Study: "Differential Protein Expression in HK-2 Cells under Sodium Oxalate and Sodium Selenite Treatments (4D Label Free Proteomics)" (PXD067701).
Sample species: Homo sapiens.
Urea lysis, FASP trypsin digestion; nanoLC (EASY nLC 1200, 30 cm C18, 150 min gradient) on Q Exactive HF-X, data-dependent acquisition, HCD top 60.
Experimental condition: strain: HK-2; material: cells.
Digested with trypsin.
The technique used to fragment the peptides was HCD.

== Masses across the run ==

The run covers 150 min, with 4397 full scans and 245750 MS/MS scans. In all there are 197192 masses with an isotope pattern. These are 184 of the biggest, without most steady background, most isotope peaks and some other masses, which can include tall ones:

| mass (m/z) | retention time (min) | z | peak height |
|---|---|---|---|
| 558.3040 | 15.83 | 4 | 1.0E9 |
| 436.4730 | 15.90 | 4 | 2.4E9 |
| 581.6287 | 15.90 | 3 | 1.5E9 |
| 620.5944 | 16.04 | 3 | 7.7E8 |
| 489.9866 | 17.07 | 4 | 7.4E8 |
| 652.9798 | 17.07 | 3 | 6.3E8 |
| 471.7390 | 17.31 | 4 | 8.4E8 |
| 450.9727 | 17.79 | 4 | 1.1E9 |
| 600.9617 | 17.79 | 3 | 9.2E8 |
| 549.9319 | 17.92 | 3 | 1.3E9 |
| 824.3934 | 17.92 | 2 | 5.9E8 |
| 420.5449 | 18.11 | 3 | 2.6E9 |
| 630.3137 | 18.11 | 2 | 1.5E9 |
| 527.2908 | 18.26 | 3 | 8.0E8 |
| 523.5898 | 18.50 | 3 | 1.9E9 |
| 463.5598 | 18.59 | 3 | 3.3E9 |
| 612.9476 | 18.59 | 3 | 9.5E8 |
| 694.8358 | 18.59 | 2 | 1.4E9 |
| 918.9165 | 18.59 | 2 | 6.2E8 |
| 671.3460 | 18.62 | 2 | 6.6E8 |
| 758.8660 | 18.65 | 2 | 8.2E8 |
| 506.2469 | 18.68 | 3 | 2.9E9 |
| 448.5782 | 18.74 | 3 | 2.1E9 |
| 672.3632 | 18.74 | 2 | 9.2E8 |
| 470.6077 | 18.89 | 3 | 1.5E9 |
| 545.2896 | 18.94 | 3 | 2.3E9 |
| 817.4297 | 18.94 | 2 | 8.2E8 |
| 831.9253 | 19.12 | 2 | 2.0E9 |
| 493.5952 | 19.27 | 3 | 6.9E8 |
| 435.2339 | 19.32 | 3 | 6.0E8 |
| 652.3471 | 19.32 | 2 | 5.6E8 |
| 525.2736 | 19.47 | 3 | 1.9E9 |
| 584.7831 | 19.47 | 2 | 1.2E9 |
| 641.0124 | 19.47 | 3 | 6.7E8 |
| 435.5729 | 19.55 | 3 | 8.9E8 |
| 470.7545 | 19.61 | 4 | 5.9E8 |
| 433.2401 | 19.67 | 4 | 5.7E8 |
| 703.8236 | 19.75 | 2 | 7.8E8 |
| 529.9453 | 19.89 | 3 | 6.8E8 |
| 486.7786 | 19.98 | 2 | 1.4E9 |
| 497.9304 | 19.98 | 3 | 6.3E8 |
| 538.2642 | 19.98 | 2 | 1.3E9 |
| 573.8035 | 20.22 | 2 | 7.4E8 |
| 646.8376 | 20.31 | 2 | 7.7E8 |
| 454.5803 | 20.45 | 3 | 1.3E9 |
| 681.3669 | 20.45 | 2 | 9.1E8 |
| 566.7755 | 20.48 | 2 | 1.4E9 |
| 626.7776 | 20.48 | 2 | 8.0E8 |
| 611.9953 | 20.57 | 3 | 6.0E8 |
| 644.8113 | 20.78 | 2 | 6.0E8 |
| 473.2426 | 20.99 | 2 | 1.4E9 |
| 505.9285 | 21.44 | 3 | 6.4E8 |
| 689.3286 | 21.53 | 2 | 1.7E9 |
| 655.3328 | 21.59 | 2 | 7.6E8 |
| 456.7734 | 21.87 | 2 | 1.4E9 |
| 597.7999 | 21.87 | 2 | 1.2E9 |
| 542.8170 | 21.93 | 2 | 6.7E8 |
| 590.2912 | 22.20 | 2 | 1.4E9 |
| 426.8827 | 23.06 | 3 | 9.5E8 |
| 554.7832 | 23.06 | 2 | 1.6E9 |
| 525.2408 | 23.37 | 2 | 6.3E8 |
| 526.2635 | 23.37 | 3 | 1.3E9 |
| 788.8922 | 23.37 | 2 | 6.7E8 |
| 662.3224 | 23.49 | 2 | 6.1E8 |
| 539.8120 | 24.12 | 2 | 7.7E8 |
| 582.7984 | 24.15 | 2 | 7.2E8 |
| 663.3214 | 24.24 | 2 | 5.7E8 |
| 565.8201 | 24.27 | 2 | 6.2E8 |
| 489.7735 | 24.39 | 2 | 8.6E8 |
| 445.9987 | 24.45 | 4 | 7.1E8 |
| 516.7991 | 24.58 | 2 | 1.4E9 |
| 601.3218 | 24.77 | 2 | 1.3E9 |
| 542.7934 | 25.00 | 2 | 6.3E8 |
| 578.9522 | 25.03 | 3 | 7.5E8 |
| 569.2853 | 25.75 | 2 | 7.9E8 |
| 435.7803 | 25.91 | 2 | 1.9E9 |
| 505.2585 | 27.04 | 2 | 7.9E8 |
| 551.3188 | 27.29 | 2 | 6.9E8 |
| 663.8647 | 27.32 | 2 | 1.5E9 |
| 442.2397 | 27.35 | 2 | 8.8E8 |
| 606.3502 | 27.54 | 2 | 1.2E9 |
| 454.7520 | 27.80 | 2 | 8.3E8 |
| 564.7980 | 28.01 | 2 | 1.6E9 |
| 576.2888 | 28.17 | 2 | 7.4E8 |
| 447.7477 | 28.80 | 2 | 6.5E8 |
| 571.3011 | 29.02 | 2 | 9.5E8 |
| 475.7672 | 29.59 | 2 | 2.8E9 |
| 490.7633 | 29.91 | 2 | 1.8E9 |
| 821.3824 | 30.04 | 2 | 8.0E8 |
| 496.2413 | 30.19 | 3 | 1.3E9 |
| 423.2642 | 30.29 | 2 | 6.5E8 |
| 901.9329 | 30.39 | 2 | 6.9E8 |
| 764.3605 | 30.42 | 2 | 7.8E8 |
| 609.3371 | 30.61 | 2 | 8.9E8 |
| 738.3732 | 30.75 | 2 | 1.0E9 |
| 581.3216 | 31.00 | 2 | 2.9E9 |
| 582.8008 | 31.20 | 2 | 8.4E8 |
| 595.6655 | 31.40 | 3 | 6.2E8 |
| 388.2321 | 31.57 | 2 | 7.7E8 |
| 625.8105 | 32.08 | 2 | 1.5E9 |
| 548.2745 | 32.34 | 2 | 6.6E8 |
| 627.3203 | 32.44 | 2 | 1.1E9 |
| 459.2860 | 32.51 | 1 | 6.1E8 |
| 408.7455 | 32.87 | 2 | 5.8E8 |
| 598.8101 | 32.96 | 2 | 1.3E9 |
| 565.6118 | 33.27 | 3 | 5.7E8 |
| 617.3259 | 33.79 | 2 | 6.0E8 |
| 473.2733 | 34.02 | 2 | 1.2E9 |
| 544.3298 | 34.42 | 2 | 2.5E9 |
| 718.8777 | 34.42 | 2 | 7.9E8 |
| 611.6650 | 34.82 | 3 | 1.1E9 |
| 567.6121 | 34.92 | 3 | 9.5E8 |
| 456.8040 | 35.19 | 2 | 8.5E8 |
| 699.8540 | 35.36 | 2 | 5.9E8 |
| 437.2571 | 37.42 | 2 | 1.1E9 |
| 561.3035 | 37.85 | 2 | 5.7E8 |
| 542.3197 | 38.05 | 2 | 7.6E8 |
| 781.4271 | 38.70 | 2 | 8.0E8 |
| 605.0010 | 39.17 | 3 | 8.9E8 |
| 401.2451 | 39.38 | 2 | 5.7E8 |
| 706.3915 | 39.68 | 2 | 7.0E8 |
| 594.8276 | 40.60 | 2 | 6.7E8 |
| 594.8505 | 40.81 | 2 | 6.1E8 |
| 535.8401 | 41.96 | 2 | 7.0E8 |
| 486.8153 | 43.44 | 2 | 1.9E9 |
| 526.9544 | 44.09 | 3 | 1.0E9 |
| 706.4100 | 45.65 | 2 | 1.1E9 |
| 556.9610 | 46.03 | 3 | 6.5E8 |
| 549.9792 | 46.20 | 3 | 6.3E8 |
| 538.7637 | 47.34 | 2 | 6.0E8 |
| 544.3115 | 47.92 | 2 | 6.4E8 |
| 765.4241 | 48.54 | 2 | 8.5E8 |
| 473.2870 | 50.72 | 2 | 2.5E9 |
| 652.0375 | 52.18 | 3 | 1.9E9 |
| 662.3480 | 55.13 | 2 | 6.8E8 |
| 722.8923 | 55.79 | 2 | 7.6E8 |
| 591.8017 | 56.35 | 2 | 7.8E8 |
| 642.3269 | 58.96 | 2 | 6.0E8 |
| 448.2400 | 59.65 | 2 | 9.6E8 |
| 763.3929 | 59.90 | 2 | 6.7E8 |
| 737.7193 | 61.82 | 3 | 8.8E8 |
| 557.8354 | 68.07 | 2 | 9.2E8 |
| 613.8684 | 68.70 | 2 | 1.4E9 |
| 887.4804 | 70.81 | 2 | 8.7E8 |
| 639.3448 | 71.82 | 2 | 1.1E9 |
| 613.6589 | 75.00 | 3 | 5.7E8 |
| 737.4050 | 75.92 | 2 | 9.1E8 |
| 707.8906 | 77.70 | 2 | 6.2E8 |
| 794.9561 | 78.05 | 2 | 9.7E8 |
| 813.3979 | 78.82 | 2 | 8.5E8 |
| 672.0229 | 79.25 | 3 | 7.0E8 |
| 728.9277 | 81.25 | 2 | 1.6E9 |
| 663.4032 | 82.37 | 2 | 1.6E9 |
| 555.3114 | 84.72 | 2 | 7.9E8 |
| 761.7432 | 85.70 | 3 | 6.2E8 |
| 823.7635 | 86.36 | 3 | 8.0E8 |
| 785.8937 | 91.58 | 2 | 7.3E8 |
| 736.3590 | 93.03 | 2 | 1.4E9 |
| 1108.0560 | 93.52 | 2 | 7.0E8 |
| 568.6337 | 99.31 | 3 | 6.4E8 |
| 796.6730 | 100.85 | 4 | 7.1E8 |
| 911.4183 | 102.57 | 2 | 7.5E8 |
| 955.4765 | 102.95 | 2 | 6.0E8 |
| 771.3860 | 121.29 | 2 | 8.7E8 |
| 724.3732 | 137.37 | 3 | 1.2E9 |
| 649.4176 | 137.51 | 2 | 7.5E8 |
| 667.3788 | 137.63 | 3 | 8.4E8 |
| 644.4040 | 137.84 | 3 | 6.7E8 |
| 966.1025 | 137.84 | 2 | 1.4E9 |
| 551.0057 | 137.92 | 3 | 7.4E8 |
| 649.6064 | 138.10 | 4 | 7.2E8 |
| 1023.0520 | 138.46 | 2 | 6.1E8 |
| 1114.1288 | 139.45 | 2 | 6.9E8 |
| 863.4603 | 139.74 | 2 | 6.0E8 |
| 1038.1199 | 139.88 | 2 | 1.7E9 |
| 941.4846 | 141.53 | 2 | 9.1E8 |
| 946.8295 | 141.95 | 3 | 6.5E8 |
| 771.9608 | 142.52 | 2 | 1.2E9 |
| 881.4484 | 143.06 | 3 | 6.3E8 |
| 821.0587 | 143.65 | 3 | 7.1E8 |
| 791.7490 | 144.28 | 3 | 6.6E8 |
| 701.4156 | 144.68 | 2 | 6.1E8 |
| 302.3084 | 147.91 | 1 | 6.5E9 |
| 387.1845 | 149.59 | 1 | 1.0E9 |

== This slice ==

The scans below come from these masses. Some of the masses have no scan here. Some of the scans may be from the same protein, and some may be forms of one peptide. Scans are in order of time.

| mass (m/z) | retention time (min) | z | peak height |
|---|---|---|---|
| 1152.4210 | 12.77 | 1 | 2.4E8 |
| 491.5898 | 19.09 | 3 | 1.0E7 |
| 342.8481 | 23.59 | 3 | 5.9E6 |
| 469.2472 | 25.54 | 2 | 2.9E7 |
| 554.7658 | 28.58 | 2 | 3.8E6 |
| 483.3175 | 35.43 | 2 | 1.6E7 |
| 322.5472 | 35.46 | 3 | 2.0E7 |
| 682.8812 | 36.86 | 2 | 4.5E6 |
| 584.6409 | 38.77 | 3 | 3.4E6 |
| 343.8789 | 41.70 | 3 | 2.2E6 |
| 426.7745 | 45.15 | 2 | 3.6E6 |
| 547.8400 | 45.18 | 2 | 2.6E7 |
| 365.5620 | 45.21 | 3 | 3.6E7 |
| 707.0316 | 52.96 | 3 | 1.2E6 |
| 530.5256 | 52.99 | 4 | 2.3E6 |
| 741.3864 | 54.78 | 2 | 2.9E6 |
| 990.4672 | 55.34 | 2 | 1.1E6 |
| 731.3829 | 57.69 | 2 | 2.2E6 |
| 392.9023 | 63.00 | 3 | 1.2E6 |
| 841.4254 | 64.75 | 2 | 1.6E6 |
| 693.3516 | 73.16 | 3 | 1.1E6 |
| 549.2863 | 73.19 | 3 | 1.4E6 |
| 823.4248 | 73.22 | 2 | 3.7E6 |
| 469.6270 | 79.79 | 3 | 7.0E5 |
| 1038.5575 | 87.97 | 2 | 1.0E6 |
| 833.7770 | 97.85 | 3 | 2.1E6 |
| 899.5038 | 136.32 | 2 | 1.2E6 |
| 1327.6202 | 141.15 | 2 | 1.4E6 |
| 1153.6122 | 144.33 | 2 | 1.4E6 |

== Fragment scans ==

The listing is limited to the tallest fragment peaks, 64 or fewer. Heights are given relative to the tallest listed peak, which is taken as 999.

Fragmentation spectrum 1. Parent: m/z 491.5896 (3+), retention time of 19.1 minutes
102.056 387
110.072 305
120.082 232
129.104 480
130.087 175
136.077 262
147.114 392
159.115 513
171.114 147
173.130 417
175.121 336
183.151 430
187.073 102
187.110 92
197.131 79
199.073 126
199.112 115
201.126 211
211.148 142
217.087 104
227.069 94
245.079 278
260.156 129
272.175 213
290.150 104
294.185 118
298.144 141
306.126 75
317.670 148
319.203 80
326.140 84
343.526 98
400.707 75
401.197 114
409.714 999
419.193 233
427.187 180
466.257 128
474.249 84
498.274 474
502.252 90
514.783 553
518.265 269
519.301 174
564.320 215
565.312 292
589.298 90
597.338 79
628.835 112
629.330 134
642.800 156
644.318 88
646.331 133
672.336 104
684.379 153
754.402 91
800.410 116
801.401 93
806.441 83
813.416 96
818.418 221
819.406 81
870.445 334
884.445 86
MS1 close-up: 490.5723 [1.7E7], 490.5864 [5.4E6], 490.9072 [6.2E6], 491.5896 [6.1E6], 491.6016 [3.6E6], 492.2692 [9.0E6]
Peptide call: EDVTPIPSDSTRR, probability 0.99
Source protein: Small ribosomal subunit protein uS11 (RPS14, P62263)
Matched peaks: 102.056 a1; 175.121 y1; 217.087 a2; 227.069 b2-H2O; 245.079 b2; 260.156 y4++; 317.670 y5++; 326.140 b3-H2O; 400.707 y7-H2O++; 401.197 y7-NH3++; 409.714 y7++; 427.187 b4-H2O; 466.257 y8++; 514.783 y9++; 519.301 y4; 565.312 y10++; 800.410 y7-H2O; 801.401 y7-NH3; 818.418 y7

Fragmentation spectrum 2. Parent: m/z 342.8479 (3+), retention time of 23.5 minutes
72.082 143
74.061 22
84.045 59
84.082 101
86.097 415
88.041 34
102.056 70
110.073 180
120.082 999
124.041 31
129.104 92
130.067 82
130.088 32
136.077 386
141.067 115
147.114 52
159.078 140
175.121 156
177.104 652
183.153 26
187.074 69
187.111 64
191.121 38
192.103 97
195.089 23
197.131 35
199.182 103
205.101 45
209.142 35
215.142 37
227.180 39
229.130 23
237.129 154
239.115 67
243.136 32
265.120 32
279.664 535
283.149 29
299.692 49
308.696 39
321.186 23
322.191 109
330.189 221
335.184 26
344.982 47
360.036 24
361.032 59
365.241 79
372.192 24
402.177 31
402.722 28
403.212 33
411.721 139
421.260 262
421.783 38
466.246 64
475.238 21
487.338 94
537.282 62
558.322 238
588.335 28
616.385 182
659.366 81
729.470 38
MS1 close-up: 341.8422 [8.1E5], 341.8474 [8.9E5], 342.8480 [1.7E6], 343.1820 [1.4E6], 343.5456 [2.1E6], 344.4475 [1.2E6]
Peptide call: GFYTHVFR, probability 0.99
Source protein: Prothrombin (F2, P00735, Bos taurus), a common contaminant
Matched peaks: 72.082 V immonium; 74.061 T immonium; 110.073 H immonium; 120.082 F immonium; 136.077 Y immonium; 175.121 y1; 177.104 a2; 205.101 b2; 239.115 int TH; 265.120 int YT; 279.664 y4++; 321.186 y5-H2O++; 322.191 y2; 330.189 y5++; 403.212 y6-NH3++; 411.721 y6++; 421.260 y3; 558.322 y4; 659.366 y5

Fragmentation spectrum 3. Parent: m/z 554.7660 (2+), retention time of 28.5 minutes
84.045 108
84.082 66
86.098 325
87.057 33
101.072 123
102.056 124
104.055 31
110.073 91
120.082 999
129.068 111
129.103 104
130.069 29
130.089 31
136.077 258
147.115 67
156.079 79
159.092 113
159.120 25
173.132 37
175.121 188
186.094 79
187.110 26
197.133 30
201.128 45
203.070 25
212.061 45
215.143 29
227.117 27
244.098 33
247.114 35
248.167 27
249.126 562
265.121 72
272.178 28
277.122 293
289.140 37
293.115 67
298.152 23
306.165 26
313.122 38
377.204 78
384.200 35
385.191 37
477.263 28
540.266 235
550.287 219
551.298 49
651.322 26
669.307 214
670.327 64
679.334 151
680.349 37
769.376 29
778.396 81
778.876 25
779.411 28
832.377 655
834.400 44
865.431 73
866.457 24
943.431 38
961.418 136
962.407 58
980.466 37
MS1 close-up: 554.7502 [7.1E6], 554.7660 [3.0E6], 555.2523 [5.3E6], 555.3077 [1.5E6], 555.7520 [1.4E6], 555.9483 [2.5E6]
Peptide call: GADSVEPMFR, probability 0.98
Source protein: Protein argonaute-2 (AGO2, Q9UKV8) (or a close relative)
Matched peaks: 84.045 E-H2O immonium; 101.072 a2; 102.056 E immonium; 104.055 M immonium; 120.082 F immonium; 129.068 b2; 175.121 y1; 244.098 b3; 313.122 b4-H2O; 550.287 y4; 679.334 y5; 778.396 y6; 865.431 y7; 980.466 y8

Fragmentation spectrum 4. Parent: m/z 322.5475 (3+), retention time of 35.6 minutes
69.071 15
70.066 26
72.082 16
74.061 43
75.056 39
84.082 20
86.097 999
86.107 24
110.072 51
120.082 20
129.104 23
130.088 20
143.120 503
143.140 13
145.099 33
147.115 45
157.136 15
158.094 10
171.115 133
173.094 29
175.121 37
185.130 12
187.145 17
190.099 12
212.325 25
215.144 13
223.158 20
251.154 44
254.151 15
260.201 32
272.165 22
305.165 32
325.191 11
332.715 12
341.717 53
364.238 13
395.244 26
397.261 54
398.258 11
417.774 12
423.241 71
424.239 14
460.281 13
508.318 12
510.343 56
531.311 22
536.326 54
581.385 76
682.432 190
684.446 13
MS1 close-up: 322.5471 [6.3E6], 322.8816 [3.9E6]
Peptide call: LGITALHIK, probability 0.99
Source protein: Small ribosomal subunit protein uS11 (RPS14, P62263)
Matched peaks: 74.061 y1++; 84.082 K-NH3 immonium; 86.097 L/I immonium; 110.072 H immonium; 129.104 y1-H2O; 130.088 y1-NH3; 143.120 a2; 145.099 int TA-CO; 147.115 y1; 157.136 int AL-CO; 171.115 b2; 173.094 int TA; 185.130 int AL; 223.158 int LH-CO; 251.154 int LH; 254.151 int GIT-H2O; 260.201 y2; 272.165 int GIT; 332.715 y6-H2O++; 341.717 y6++; 364.238 int LHI; 397.261 y3; 398.258 y7++; 417.774 y8-H2O++; 423.241 int TALH; 510.343 y4; 581.385 y5; 682.432 y6

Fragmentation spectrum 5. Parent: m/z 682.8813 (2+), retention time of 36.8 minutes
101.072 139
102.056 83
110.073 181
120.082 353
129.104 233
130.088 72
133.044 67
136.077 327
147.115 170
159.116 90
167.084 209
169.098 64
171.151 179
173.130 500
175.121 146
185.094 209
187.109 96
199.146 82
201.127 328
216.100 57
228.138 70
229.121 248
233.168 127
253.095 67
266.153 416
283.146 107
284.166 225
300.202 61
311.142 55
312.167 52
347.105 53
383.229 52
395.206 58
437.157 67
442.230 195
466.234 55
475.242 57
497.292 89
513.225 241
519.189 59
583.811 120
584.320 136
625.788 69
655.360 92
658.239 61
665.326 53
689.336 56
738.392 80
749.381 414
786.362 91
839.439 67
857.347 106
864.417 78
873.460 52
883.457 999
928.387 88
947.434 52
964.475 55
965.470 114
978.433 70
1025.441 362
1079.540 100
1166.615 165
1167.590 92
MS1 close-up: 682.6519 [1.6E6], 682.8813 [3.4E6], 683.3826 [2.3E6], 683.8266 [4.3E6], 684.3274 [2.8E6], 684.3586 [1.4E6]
Peptide call: VVPSVPMASPAPGR, probability 0.99
Source protein: Death-inducer obliterator 1 (DIDO1, Q9BTC0)
Matched peaks: 171.151 a2; 175.121 y1; 199.146 b2; 266.153 int PAP; 284.166 int VPS; 312.167 y3-NH3; 383.229 b4; 442.230 y9++; 497.292 y5; 583.811 y12++; 584.320 y6; 655.360 y7; 883.457 y9; 1166.615 y12

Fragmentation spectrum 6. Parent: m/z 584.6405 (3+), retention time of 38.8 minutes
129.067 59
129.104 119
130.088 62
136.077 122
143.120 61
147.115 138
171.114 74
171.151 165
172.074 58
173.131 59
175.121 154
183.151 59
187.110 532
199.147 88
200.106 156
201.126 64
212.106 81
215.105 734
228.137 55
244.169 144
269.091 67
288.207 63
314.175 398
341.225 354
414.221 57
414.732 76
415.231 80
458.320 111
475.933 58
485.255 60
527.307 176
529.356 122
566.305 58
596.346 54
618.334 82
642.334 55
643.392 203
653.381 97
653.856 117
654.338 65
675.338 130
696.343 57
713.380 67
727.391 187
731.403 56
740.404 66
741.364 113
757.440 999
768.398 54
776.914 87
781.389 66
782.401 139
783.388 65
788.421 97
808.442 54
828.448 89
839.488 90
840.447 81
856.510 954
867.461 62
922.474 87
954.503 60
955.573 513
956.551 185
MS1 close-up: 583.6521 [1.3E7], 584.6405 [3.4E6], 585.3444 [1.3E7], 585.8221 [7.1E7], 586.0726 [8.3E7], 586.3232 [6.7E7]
Peptide call: AQAPTSGADLSAHLWAR, probability 0.40
Source protein: Isoform 2 of 5'-nucleotidase domain-containing protein 2 (NT5DC2, Q9H857-2), if the peptide is right
Matched peaks: 175.121 y1; 200.106 b2; 642.334 y12++; 741.364 y14++; 768.398 y15-NH3++; 776.914 y15++; 840.447 y7

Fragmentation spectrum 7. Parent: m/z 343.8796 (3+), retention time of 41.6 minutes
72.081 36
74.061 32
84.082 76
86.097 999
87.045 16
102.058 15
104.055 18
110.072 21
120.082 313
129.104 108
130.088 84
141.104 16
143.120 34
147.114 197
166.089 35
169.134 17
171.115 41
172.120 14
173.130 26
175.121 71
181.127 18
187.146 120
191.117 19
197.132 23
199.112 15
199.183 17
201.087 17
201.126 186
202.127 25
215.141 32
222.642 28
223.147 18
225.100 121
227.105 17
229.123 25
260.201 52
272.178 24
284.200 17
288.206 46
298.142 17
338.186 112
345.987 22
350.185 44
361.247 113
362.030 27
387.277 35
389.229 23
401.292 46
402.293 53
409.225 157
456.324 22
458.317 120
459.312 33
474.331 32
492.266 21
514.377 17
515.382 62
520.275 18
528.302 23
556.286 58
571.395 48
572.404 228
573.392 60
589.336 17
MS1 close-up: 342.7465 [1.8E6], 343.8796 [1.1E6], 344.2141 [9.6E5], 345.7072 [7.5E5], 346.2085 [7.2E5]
Peptide call: SHIAFLTIK, probability 0.99
Source protein: Lysosomal protective protein (CTSA, P10619)
Matched peaks: 74.061 y1++; 84.082 K-NH3 immonium; 86.097 L/I immonium; 110.072 H immonium; 120.082 F immonium; 129.104 y1-H2O; 130.088 y1-NH3; 147.114 y1; 172.120 y3-H2O++; 181.127 y3++; 187.146 int LT-CO; 215.141 int LT; 225.100 b2; 260.201 y2; 338.186 b3; 361.247 y3; 409.225 b4; 456.324 y4-H2O; 474.331 y4; 528.302 a5; 556.286 b5

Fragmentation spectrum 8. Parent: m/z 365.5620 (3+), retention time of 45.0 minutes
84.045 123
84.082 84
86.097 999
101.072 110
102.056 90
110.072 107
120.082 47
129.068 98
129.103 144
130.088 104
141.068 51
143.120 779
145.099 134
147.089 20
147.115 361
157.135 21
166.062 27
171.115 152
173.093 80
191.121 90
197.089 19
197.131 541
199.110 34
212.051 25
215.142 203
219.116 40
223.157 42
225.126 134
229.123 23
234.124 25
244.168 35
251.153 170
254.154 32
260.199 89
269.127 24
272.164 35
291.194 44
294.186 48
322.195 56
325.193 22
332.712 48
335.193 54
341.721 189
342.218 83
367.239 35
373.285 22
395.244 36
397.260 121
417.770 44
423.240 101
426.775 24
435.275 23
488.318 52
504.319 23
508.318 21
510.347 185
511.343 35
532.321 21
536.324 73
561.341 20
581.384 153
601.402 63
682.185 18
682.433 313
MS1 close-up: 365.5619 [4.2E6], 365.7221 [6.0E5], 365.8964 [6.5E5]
Against scan 4, this peptide measures about 129.04 Da heavier. Shared peaks include that scan's y1, y2, y3, y4, y5, y6 and y6++.
Peptide call: ELGITALHIK, probability 0.99
Source protein: Small ribosomal subunit protein uS11 (RPS14, P62263)
Matched peaks: 84.045 E-H2O immonium; 84.082 K-NH3 immonium; 86.097 L/I immonium; 102.056 a1; 110.072 H immonium; 129.103 y1-H2O; 130.088 y1-NH3; 143.120 int LG-CO; 145.099 int TA-CO; 147.115 y1; 171.115 int LG; 173.093 int TA; 215.142 a2; 223.157 int LH-CO; 225.126 b2-H2O; 251.153 int LH; 260.199 y2; 272.164 a3; 291.194 y5++; 332.712 y6-H2O++; 341.721 y6++; 397.260 y3; 417.770 y8-H2O++; 423.240 int TALH; 426.775 y8++; 435.275 int ALHI; 510.347 y4; 581.384 y5; 682.433 y6

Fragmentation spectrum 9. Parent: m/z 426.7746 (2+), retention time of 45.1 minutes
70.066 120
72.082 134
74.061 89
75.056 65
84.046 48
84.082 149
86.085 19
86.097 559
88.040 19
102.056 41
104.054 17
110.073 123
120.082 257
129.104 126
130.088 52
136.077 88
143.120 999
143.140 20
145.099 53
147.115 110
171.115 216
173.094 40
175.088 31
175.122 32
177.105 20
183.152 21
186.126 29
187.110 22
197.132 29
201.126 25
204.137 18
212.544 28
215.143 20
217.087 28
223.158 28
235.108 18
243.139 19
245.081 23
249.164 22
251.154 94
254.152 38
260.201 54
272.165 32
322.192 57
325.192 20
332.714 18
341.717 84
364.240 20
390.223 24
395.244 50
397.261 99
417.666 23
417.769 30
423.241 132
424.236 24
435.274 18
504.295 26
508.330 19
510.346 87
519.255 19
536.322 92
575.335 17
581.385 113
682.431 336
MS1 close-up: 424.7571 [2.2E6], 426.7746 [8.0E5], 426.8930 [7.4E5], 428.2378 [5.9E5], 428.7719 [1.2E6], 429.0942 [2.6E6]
Compared with scan 4, this peptide measures about 113.09 Da lighter. Recurring here: that scan's y1, y2, y3, y4, y5, y6 and y6++.
Peptide call: GITALHIK, probability 0.99
Source protein: Small ribosomal subunit protein uS11 (RPS14, P62263)
Matched peaks: 74.061 T immonium; 84.082 K-NH3 immonium; 86.097 L/I immonium; 110.073 H immonium; 129.104 y1-H2O; 130.088 y1-NH3; 143.120 a2; 145.099 int TA-CO; 147.115 y1; 171.115 b2; 173.094 int TA; 197.132 int IT-H2O; 215.143 int IT; 223.158 int LH-CO; 251.154 int LH; 254.152 b3-H2O; 260.201 y2; 272.165 b3; 322.192 int ALH; 325.192 b4-H2O; 332.714 y6-H2O++; 341.717 y6++; 364.240 int LHI; 397.261 y3; 417.769 prec-H2O++; 423.241 int TALH; 435.274 int ALHI; 510.346 y4; 575.335 b6-H2O; 581.385 y5; 682.431 y6

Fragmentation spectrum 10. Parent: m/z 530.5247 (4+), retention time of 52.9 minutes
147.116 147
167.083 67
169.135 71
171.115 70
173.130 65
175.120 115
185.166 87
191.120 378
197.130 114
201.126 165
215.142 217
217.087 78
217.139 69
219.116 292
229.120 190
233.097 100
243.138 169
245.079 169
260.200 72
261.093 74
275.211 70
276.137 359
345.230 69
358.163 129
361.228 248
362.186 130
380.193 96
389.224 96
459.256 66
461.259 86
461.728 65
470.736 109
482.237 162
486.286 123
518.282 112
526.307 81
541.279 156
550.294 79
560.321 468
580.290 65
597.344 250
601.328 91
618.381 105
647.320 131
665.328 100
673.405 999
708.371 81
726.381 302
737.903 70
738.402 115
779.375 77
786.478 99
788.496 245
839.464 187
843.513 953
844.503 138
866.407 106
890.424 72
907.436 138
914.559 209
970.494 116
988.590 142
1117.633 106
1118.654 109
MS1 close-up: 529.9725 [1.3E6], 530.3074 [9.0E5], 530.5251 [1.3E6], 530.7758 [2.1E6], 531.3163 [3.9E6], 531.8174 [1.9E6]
Peptide call: ELHVGENQIEMLEAEHLK, probability 0.99
Source protein: Leucine-rich repeat-containing protein 40 (LRRC40, Q9H9A6)
Matched peaks: 147.116 y1; 215.142 a2; 243.138 b2; 260.200 y2; 362.186 b3-H2O; 380.193 b3; 461.259 b4-H2O; 518.282 b5-H2O; 526.307 y4; 541.279 y9-H2O++; 597.344 y5; 647.320 b6-H2O; 665.328 b6; 708.371 y6-H2O; 726.381 y6; 779.375 b7; 839.464 y7; 890.424 b8-NH3; 907.436 b8; 970.494 y8

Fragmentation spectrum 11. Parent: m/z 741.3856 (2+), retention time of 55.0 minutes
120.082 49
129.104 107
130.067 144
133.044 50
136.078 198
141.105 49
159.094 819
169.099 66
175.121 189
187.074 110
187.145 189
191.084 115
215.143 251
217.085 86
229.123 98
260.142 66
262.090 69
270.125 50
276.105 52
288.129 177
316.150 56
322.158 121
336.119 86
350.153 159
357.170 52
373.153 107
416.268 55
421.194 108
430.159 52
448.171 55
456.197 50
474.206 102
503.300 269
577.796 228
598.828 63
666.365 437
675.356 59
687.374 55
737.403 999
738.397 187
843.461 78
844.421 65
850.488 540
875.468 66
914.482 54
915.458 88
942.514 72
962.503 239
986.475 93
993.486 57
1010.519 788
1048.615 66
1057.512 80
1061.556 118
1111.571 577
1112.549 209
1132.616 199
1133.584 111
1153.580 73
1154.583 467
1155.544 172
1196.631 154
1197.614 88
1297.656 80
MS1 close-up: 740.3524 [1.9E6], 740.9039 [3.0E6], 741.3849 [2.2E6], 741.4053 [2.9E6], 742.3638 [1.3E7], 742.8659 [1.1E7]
Peptide call: YWAVSSLTGENVR, probability 0.80
Source protein: Ras-related protein Rab-34 (RAB34, Q9BZG1), if the peptide is right
Matched peaks: 136.078 Y immonium; 159.094 W immonium; 175.121 y1; 322.158 a2; 350.153 b2; 421.194 b3; 675.356 y6; 875.468 y8; 962.503 y9; 1061.556 y10; 1132.616 y11

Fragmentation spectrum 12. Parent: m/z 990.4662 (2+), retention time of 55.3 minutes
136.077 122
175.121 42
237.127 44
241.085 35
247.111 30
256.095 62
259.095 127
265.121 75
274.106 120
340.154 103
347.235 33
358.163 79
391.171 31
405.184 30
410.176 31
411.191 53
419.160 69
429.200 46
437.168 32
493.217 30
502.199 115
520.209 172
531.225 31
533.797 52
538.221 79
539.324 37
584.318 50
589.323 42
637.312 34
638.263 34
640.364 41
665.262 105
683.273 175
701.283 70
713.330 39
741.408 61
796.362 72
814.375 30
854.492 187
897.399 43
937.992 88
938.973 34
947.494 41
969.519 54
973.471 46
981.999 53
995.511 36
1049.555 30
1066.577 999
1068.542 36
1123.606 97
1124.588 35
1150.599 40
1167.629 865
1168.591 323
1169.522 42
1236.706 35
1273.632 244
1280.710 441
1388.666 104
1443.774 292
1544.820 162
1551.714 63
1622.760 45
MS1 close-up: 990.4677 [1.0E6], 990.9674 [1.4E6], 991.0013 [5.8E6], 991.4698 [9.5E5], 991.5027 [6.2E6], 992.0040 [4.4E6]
Peptide call: EEVAYDPEDETILEEAK, probability 0.90
Source protein: Death-inducer obliterator 1 (DIDO1, Q9BTC0)
Matched peaks: 136.077 Y immonium; 241.085 b2-H2O; 259.095 b2; 340.154 b3-H2O; 358.163 b3; 411.191 b4-H2O; 429.200 b4; 589.323 y5; 637.312 y11++; 1273.632 y11; 1388.666 y12; 1551.714 y13; 1622.760 y14

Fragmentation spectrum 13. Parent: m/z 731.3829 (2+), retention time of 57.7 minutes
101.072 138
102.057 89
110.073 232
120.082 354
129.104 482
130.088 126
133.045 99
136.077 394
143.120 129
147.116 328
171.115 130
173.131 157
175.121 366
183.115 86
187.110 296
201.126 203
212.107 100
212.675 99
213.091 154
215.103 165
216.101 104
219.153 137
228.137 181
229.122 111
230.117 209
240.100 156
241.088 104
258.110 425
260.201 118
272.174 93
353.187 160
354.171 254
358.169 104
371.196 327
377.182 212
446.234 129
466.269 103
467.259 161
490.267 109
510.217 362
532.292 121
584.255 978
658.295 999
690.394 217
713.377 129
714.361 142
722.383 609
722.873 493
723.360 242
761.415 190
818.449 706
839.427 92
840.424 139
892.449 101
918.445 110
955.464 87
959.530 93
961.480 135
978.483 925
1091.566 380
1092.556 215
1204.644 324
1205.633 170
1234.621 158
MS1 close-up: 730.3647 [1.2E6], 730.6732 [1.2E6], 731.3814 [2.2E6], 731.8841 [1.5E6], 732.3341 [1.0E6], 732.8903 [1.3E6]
Peptide call: QELLC[Carbamidomethyl]GASLISDR, probability 0.99
Source protein: Prothrombin (F2, P00735, Bos taurus), a common contaminant
Matched peaks: 101.072 a1; 102.057 E immonium; 133.045 C(cam) immonium; 175.121 y1; 216.101 int GAS; 230.117 a2; 240.100 b2-H2O; 241.088 b2-NH3; 258.110 b2; 353.187 b3-H2O; 354.171 b3-NH3; 371.196 b3; 377.182 y3; 466.269 b4-H2O; 467.259 b4-NH3; 490.267 y4; 690.394 y6; 722.383 prec-H2O++; 722.873 prec-NH3++; 761.415 y7; 818.449 y8; 955.464 b9-NH3; 978.483 y9; 1091.566 y10; 1204.644 y11

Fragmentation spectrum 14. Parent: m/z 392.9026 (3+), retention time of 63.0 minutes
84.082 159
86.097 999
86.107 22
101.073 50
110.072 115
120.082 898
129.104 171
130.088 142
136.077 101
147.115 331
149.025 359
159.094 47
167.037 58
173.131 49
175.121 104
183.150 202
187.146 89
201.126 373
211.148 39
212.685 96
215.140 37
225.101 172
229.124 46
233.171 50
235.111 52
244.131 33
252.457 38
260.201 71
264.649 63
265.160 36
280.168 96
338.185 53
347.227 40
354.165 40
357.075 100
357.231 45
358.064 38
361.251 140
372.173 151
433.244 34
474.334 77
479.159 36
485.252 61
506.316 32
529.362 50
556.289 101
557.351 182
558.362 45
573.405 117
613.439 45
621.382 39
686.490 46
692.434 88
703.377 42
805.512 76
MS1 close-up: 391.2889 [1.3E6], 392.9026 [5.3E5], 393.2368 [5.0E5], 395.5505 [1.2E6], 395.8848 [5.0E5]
Relative to scan 7, the neutral mass is about 147.07 Da heavier. Recurring here: that scan's y1, y2, y3 and y4. Shifted by that mass: scan 7's b2 to 372.173 (b3 here), b3 to 485.252 (b4 here), b4 to 556.289 (b5 here).
Peptide call: FSHIAFLTIK, probability 0.99
Source protein: Lysosomal protective protein (CTSA, P10619)
Matched peaks: 84.082 K-NH3 immonium; 86.097 L/I immonium; 110.072 H immonium; 120.082 F immonium; 129.104 y1-H2O; 130.088 y1-NH3; 147.115 y1; 187.146 int LT-CO; 215.140 int LT; 225.101 int SH; 235.111 b2; 260.201 y2; 338.185 int SHI; 354.165 b3-H2O; 361.251 y3; 372.173 b3; 474.334 y4; 485.252 b4; 506.316 y9-H2O++; 556.289 b5; 692.434 y6; 703.377 b6; 805.512 y7

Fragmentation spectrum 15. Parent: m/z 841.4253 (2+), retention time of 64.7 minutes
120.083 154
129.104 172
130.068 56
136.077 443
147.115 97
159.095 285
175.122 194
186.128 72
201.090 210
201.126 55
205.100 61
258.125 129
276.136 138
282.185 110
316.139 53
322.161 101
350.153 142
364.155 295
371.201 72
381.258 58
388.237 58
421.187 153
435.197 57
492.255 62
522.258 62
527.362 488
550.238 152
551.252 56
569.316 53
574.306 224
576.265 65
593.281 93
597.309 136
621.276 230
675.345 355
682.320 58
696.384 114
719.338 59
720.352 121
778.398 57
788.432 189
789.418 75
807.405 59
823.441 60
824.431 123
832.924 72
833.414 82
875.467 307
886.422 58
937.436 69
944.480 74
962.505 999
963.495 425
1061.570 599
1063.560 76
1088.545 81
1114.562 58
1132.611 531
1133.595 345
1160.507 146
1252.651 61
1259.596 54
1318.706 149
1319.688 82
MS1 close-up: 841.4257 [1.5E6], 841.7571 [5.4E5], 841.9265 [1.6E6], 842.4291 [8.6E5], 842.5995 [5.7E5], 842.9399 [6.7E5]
Peptide call: AEYWAVSSLTGENVR, probability 0.99
Source protein: Ras-related protein Rab-34 (RAB34, Q9BZG1)
Matched peaks: 136.077 Y immonium; 159.095 W immonium; 175.122 y1; 201.090 b2; 201.126 int SL; 258.125 int WA; 322.161 int YW-CO; 350.153 int YW; 364.155 b3; 388.237 y3; 550.238 b4; 574.306 y5; 593.281 a5; 621.276 b5; 675.345 y6; 720.352 b6; 788.432 y7; 832.924 prec-NH3++; 875.467 y8; 944.480 y9-H2O; 962.505 y9; 1061.570 y10; 1132.611 y11; 1318.706 y12

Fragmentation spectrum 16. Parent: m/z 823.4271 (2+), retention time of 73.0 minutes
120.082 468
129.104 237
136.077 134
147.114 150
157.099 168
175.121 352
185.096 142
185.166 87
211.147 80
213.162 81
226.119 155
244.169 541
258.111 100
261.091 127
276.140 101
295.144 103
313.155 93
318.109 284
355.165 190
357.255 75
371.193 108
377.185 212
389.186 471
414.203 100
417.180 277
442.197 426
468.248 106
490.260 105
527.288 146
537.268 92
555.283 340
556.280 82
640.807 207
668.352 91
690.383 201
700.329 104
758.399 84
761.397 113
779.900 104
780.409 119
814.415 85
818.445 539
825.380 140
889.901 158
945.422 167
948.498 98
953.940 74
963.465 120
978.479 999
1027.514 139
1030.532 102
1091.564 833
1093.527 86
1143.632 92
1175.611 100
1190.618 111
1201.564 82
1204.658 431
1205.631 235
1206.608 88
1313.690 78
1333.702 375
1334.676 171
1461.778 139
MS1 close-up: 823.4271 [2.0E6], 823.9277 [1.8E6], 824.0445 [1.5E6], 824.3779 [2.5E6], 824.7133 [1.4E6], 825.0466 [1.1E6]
Compared with scan 13, this peptide measures about 184.09 Da heavier. Recurring here: that scan's y1, y3, y4, y6, y8, y9, y10 and y11. Shifted by that mass: scan 13's b2 to 442.197 (b4 here), b3 to 555.283 (b5 here).
Peptide call: SPQELLC[Carbamidomethyl]GASLISDR, probability 0.99
Source protein: Prothrombin (F2, P00735, Bos taurus), a common contaminant
Matched peaks: 157.099 a2; 175.121 y1; 185.096 b2; 258.111 int QE; 295.144 b3-H2O; 313.155 b3; 355.165 int PQE; 377.185 y3; 414.203 a4; 442.197 b4; 468.248 int PQEL; 490.260 y4; 527.288 a5; 537.268 b5-H2O; 555.283 b5; 690.383 y6; 779.900 y14++; 780.409 y14++ isotope; 814.415 prec-H2O++; 818.445 y8; 978.479 y9; 1091.564 y10; 1204.658 y11; 1333.702 y12; 1461.778 y13

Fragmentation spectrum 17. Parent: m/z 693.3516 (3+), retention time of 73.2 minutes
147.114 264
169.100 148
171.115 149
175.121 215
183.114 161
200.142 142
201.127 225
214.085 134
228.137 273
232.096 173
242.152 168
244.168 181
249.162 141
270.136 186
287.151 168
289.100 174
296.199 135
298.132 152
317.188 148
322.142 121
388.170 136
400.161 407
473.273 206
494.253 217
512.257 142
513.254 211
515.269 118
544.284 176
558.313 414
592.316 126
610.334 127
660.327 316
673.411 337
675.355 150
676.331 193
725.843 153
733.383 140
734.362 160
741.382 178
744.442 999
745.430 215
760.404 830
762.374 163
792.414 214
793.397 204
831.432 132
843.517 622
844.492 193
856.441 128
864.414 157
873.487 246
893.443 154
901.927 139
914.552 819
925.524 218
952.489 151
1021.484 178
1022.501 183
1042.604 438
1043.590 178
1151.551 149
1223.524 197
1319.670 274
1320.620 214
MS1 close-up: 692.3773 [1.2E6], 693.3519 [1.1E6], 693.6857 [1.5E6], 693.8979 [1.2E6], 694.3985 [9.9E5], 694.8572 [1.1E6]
Peptide call: QWLTVMPAEETPHPWQK, probability 0.99
Source protein: Pentatricopeptide repeat-containing protein 1, mitochondrial (PTCD1, O75127)
Matched peaks: 147.114 y1; 287.151 a2; 512.257 b4-NH3; 558.313 y4; 610.334 b5-H2O; 660.327 y11++; 725.843 y12++; 741.382 b6-H2O; 792.414 y6; 856.441 b7; 1022.501 y8; 1151.551 y9

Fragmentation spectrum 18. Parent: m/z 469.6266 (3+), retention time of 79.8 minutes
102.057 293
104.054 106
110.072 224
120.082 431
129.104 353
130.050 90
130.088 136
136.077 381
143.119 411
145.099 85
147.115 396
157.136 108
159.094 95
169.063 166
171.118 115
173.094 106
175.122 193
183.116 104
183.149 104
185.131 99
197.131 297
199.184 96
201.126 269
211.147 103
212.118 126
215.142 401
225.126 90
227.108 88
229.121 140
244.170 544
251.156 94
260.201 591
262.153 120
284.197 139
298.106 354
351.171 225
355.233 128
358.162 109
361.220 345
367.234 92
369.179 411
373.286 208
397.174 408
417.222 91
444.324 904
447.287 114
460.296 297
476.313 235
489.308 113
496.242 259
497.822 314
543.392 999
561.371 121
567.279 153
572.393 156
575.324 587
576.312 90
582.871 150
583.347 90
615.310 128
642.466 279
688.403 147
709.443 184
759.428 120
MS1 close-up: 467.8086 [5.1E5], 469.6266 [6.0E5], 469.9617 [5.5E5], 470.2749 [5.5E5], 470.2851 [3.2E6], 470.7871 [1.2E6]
Peptide call: ELGITALHIK[Carbamyl]LR, probability 0.40
Source protein: Small ribosomal subunit protein uS11 (RPS14, P62263), if the peptide is right
Matched peaks: 102.057 a1; 110.072 H immonium; 175.122 y1; 215.142 a2; 225.126 b2-H2O; 355.233 y5++; 447.287 y7++; 489.308 y8-NH3++; 497.822 y8++; 572.393 y4; 582.871 y10++; 709.443 y5

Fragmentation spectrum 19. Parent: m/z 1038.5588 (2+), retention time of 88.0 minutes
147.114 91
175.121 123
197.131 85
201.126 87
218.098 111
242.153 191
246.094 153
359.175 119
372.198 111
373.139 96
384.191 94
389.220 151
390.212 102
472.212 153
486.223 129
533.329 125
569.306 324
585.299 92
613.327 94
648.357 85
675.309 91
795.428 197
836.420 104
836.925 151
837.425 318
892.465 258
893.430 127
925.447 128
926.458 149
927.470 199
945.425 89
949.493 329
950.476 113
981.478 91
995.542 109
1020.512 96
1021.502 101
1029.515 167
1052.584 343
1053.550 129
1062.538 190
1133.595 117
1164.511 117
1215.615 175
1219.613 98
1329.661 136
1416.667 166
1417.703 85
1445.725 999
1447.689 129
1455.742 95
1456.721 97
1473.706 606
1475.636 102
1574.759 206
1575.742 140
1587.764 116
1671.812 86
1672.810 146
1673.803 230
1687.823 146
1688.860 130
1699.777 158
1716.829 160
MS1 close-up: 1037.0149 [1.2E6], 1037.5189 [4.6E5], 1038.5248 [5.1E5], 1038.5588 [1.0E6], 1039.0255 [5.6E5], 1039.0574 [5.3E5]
Peptide call: QLFLEPSQALGPPEPPEAR, probability 0.99
Source protein: Pentatricopeptide repeat-containing protein 1, mitochondrial (PTCD1, O75127)
Matched peaks: 175.121 y1; 242.153 b2; 372.198 b3-NH3; 384.191 int PSQA; 389.220 b3; 569.306 y5; 613.327 b5-H2O; 892.465 y8; 926.458 b8-NH3; 1062.538 y10; 1133.595 y11; 1445.725 y14; 1574.759 y15

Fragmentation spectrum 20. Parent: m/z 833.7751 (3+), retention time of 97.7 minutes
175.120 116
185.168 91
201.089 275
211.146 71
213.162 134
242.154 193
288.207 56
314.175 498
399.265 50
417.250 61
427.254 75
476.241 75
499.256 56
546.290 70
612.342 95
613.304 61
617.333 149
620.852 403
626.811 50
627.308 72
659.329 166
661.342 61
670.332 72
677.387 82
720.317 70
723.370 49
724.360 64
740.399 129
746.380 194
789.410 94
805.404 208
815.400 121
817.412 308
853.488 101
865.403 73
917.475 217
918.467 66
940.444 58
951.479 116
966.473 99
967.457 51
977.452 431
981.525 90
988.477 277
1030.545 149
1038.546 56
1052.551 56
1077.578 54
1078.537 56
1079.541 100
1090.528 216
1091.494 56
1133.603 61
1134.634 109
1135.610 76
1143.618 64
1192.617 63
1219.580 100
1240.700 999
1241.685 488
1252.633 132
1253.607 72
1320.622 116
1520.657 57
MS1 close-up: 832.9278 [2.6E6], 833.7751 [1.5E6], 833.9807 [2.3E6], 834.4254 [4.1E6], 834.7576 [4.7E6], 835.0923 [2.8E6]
Peptide call: VLLPTPPC[Carbamidomethyl]GALQPGFPLQHDGER, probability 0.60
Source protein: Death-inducer obliterator 1 (DIDO1, Q9BTC0), if the peptide is right
Matched peaks: 175.120 y1; 185.168 a2; 213.162 b2; 476.241 y8++; 626.811 y11++; 627.308 y11++ isotope; 951.479 y8; 988.477 y18++; 1078.537 y20-H2O++; 1252.633 y11

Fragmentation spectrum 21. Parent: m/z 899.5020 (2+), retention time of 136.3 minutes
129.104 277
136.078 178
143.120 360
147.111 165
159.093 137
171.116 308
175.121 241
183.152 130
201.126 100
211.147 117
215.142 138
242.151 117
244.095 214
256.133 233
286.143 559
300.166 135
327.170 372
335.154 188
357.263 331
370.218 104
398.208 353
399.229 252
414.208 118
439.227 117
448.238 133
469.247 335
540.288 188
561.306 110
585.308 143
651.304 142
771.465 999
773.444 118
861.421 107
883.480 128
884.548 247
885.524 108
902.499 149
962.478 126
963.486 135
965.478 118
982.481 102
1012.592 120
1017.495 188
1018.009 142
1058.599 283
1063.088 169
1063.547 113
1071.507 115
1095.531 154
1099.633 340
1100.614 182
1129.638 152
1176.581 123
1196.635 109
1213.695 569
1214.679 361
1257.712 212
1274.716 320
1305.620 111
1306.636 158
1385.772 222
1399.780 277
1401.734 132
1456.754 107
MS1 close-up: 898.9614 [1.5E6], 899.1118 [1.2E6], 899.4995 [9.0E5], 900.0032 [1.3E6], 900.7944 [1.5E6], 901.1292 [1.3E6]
Peptide call: ADVLWNSQIPLLIC[Carbamidomethyl]R, probability 0.98
Source protein: NEDD8-activating enzyme E1 regulatory subunit (NAE1, Q13564)
Matched peaks: 159.093 W immonium; 175.121 y1; 286.143 b3; 335.154 y2; 399.229 b4; 448.238 y3; 585.308 b5; 771.465 y6; 884.548 y7; 1099.633 y9; 1213.695 y10; 1399.780 y11

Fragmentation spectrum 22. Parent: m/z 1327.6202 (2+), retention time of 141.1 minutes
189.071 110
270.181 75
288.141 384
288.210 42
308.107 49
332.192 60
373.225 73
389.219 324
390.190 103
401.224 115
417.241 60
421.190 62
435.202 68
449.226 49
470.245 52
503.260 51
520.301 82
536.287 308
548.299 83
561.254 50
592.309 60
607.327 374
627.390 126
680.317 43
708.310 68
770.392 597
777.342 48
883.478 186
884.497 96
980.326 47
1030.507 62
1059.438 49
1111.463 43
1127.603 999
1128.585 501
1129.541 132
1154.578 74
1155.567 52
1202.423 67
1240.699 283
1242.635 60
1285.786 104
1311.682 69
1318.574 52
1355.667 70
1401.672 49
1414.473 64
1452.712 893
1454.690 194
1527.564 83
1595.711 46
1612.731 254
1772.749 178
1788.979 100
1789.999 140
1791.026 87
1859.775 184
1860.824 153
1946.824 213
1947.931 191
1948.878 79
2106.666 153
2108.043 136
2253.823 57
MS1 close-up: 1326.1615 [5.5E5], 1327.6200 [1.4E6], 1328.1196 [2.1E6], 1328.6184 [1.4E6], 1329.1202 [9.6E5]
Peptide call: MGVLFC[Carbamidomethyl]SSC[Carbamidomethyl]C[Carbamidomethyl]PDLPFIYAFGGQK, probability 0.99
Source protein: Periodic tryptophan protein 1 homolog (PWP1, Q13610)
Matched peaks: 189.071 b2; 288.141 b3; 332.192 y3; 389.219 y4; 401.224 b4; 520.301 a5; 536.287 y5; 548.299 b5; 607.327 y6; 770.392 y7; 777.342 b7-H2O; 883.478 y8; 1127.603 y10; 1240.699 y11

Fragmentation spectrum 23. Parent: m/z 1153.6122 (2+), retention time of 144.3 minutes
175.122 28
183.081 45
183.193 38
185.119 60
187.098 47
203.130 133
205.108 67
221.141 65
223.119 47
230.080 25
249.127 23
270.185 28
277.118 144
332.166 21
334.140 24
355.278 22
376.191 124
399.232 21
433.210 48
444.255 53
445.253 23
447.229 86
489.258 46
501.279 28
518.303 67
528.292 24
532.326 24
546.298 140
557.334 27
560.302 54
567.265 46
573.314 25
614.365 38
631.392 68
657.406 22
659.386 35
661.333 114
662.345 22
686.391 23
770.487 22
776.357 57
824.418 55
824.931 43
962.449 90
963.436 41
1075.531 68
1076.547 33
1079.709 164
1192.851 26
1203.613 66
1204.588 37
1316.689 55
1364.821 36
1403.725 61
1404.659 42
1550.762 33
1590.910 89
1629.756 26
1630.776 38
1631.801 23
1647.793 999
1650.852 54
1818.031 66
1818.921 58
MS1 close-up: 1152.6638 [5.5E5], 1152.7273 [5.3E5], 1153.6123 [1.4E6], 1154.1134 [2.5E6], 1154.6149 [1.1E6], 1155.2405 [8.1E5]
Peptide call: FEVLGIPFSLQLWDTAGQER, probability 0.99
Source protein: Ras-related protein Rab-34 (RAB34, Q9BZG1)
Matched peaks: 175.122 y1; 249.127 a2; 270.185 int VLG; 277.118 b2; 332.166 int PFS; 376.191 b3; 518.303 a5; 528.292 b5-H2O; 546.298 b5; 631.392 a6; 659.386 b6; 661.333 y6; 686.391 int PFSLQL; 776.357 y7; 824.418 y14++; 962.449 y8; 1075.531 y9; 1316.689 y11; 1403.725 y12; 1550.762 y13; 1630.776 y14-NH3; 1647.793 y14

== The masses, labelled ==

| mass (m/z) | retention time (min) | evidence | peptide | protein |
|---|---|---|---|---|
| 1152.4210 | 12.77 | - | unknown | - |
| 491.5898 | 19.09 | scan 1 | EDVTPIPSDSTRR | RPS14 |
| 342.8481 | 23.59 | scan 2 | GFYTHVFR | F2 of Bos taurus, a contaminant |
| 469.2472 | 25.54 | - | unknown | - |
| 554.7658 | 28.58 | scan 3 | GADSVEPMFR | AGO2 (or a close relative) |
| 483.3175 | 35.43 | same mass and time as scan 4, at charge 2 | LGITALHIK | RPS14 |
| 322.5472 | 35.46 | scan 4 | LGITALHIK | RPS14 |
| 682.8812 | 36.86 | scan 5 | VVPSVPMASPAPGR | DIDO1 |
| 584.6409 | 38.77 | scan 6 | AQAPTSGADLSAHLWAR (only a guess) | NT5DC2, if the peptide is right |
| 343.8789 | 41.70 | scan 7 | SHIAFLTIK | CTSA |
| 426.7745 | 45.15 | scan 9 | GITALHIK | RPS14 |
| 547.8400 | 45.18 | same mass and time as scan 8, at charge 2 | ELGITALHIK | RPS14 |
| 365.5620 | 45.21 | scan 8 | ELGITALHIK | RPS14 |
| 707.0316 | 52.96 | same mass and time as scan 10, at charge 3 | ELHVGENQIEMLEAEHLK | LRRC40 |
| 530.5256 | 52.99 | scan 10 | ELHVGENQIEMLEAEHLK | LRRC40 |
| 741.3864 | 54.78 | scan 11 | YWAVSSLTGENVR (uncertain) | RAB34, if the peptide is right |
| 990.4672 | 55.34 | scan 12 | EEVAYDPEDETILEEAK | DIDO1 |
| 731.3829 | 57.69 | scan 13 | QELLC[Carbamidomethyl]GASLISDR | F2 of Bos taurus, a contaminant |
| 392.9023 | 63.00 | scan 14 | FSHIAFLTIK | CTSA |
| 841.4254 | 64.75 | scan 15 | AEYWAVSSLTGENVR | RAB34 |
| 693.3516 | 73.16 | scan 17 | QWLTVMPAEETPHPWQK | PTCD1 |
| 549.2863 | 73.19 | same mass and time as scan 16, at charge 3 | SPQELLC[Carbamidomethyl]GASLISDR | F2 of Bos taurus, a contaminant |
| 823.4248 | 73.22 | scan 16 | SPQELLC[Carbamidomethyl]GASLISDR | F2 of Bos taurus, a contaminant |
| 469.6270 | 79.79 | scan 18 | ELGITALHIK[Carbamyl]LR (only a guess) | RPS14, if the peptide is right |
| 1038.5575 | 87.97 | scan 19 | QLFLEPSQALGPPEPPEAR | PTCD1 |
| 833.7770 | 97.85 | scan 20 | VLLPTPPC[Carbamidomethyl]GALQPGFPLQHDGER (uncertain) | DIDO1, if the peptide is right |
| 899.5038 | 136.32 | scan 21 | ADVLWNSQIPLLIC[Carbamidomethyl]R | NAE1 |
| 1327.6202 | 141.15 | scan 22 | MGVLFC[Carbamidomethyl]SSC[Carbamidomethyl]C[Carbamidomethyl]PDLPFIYAFGGQK | PWP1 |
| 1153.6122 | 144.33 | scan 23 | FEVLGIPFSLQLWDTAGQER | RAB34 |

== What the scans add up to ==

- Scans 1, 4, 8 and 9: 4 peptides of Small ribosomal subunit protein uS11 (RPS14, P62263). These scans cover residues 87-96 and 130-142 of its 151 residues. Scan 18 may belong here too.
- Scans 2, 13 and 16: 3 peptides of Prothrombin (F2, P00735, Bos taurus), a common contaminant. These scans cover residues 388-402 and 604-611 of its 625 residues.
- Scans 5 and 12: 2 peptides of Death-inducer obliterator 1 (DIDO1, Q9BTC0). These scans cover residues 642-655 and 1422-1438 of its 2240 residues. Scan 20 may belong here too.
- Scans 7 and 14: 2 peptides of Lysosomal protective protein (CTSA, P10619). These scans cover residues 444-453 of its 480 residues.
- Scans 15 and 23: 2 peptides of Ras-related protein Rab-34 (RAB34, Q9BZG1). These scans cover residues 94-113 and 192-206 of its 259 residues. Scan 11 may belong here too.
- Scans 17 and 19: 2 peptides of Pentatricopeptide repeat-containing protein 1, mitochondrial (PTCD1, O75127). These scans cover residues 387-405 and 660-676 of its 700 residues.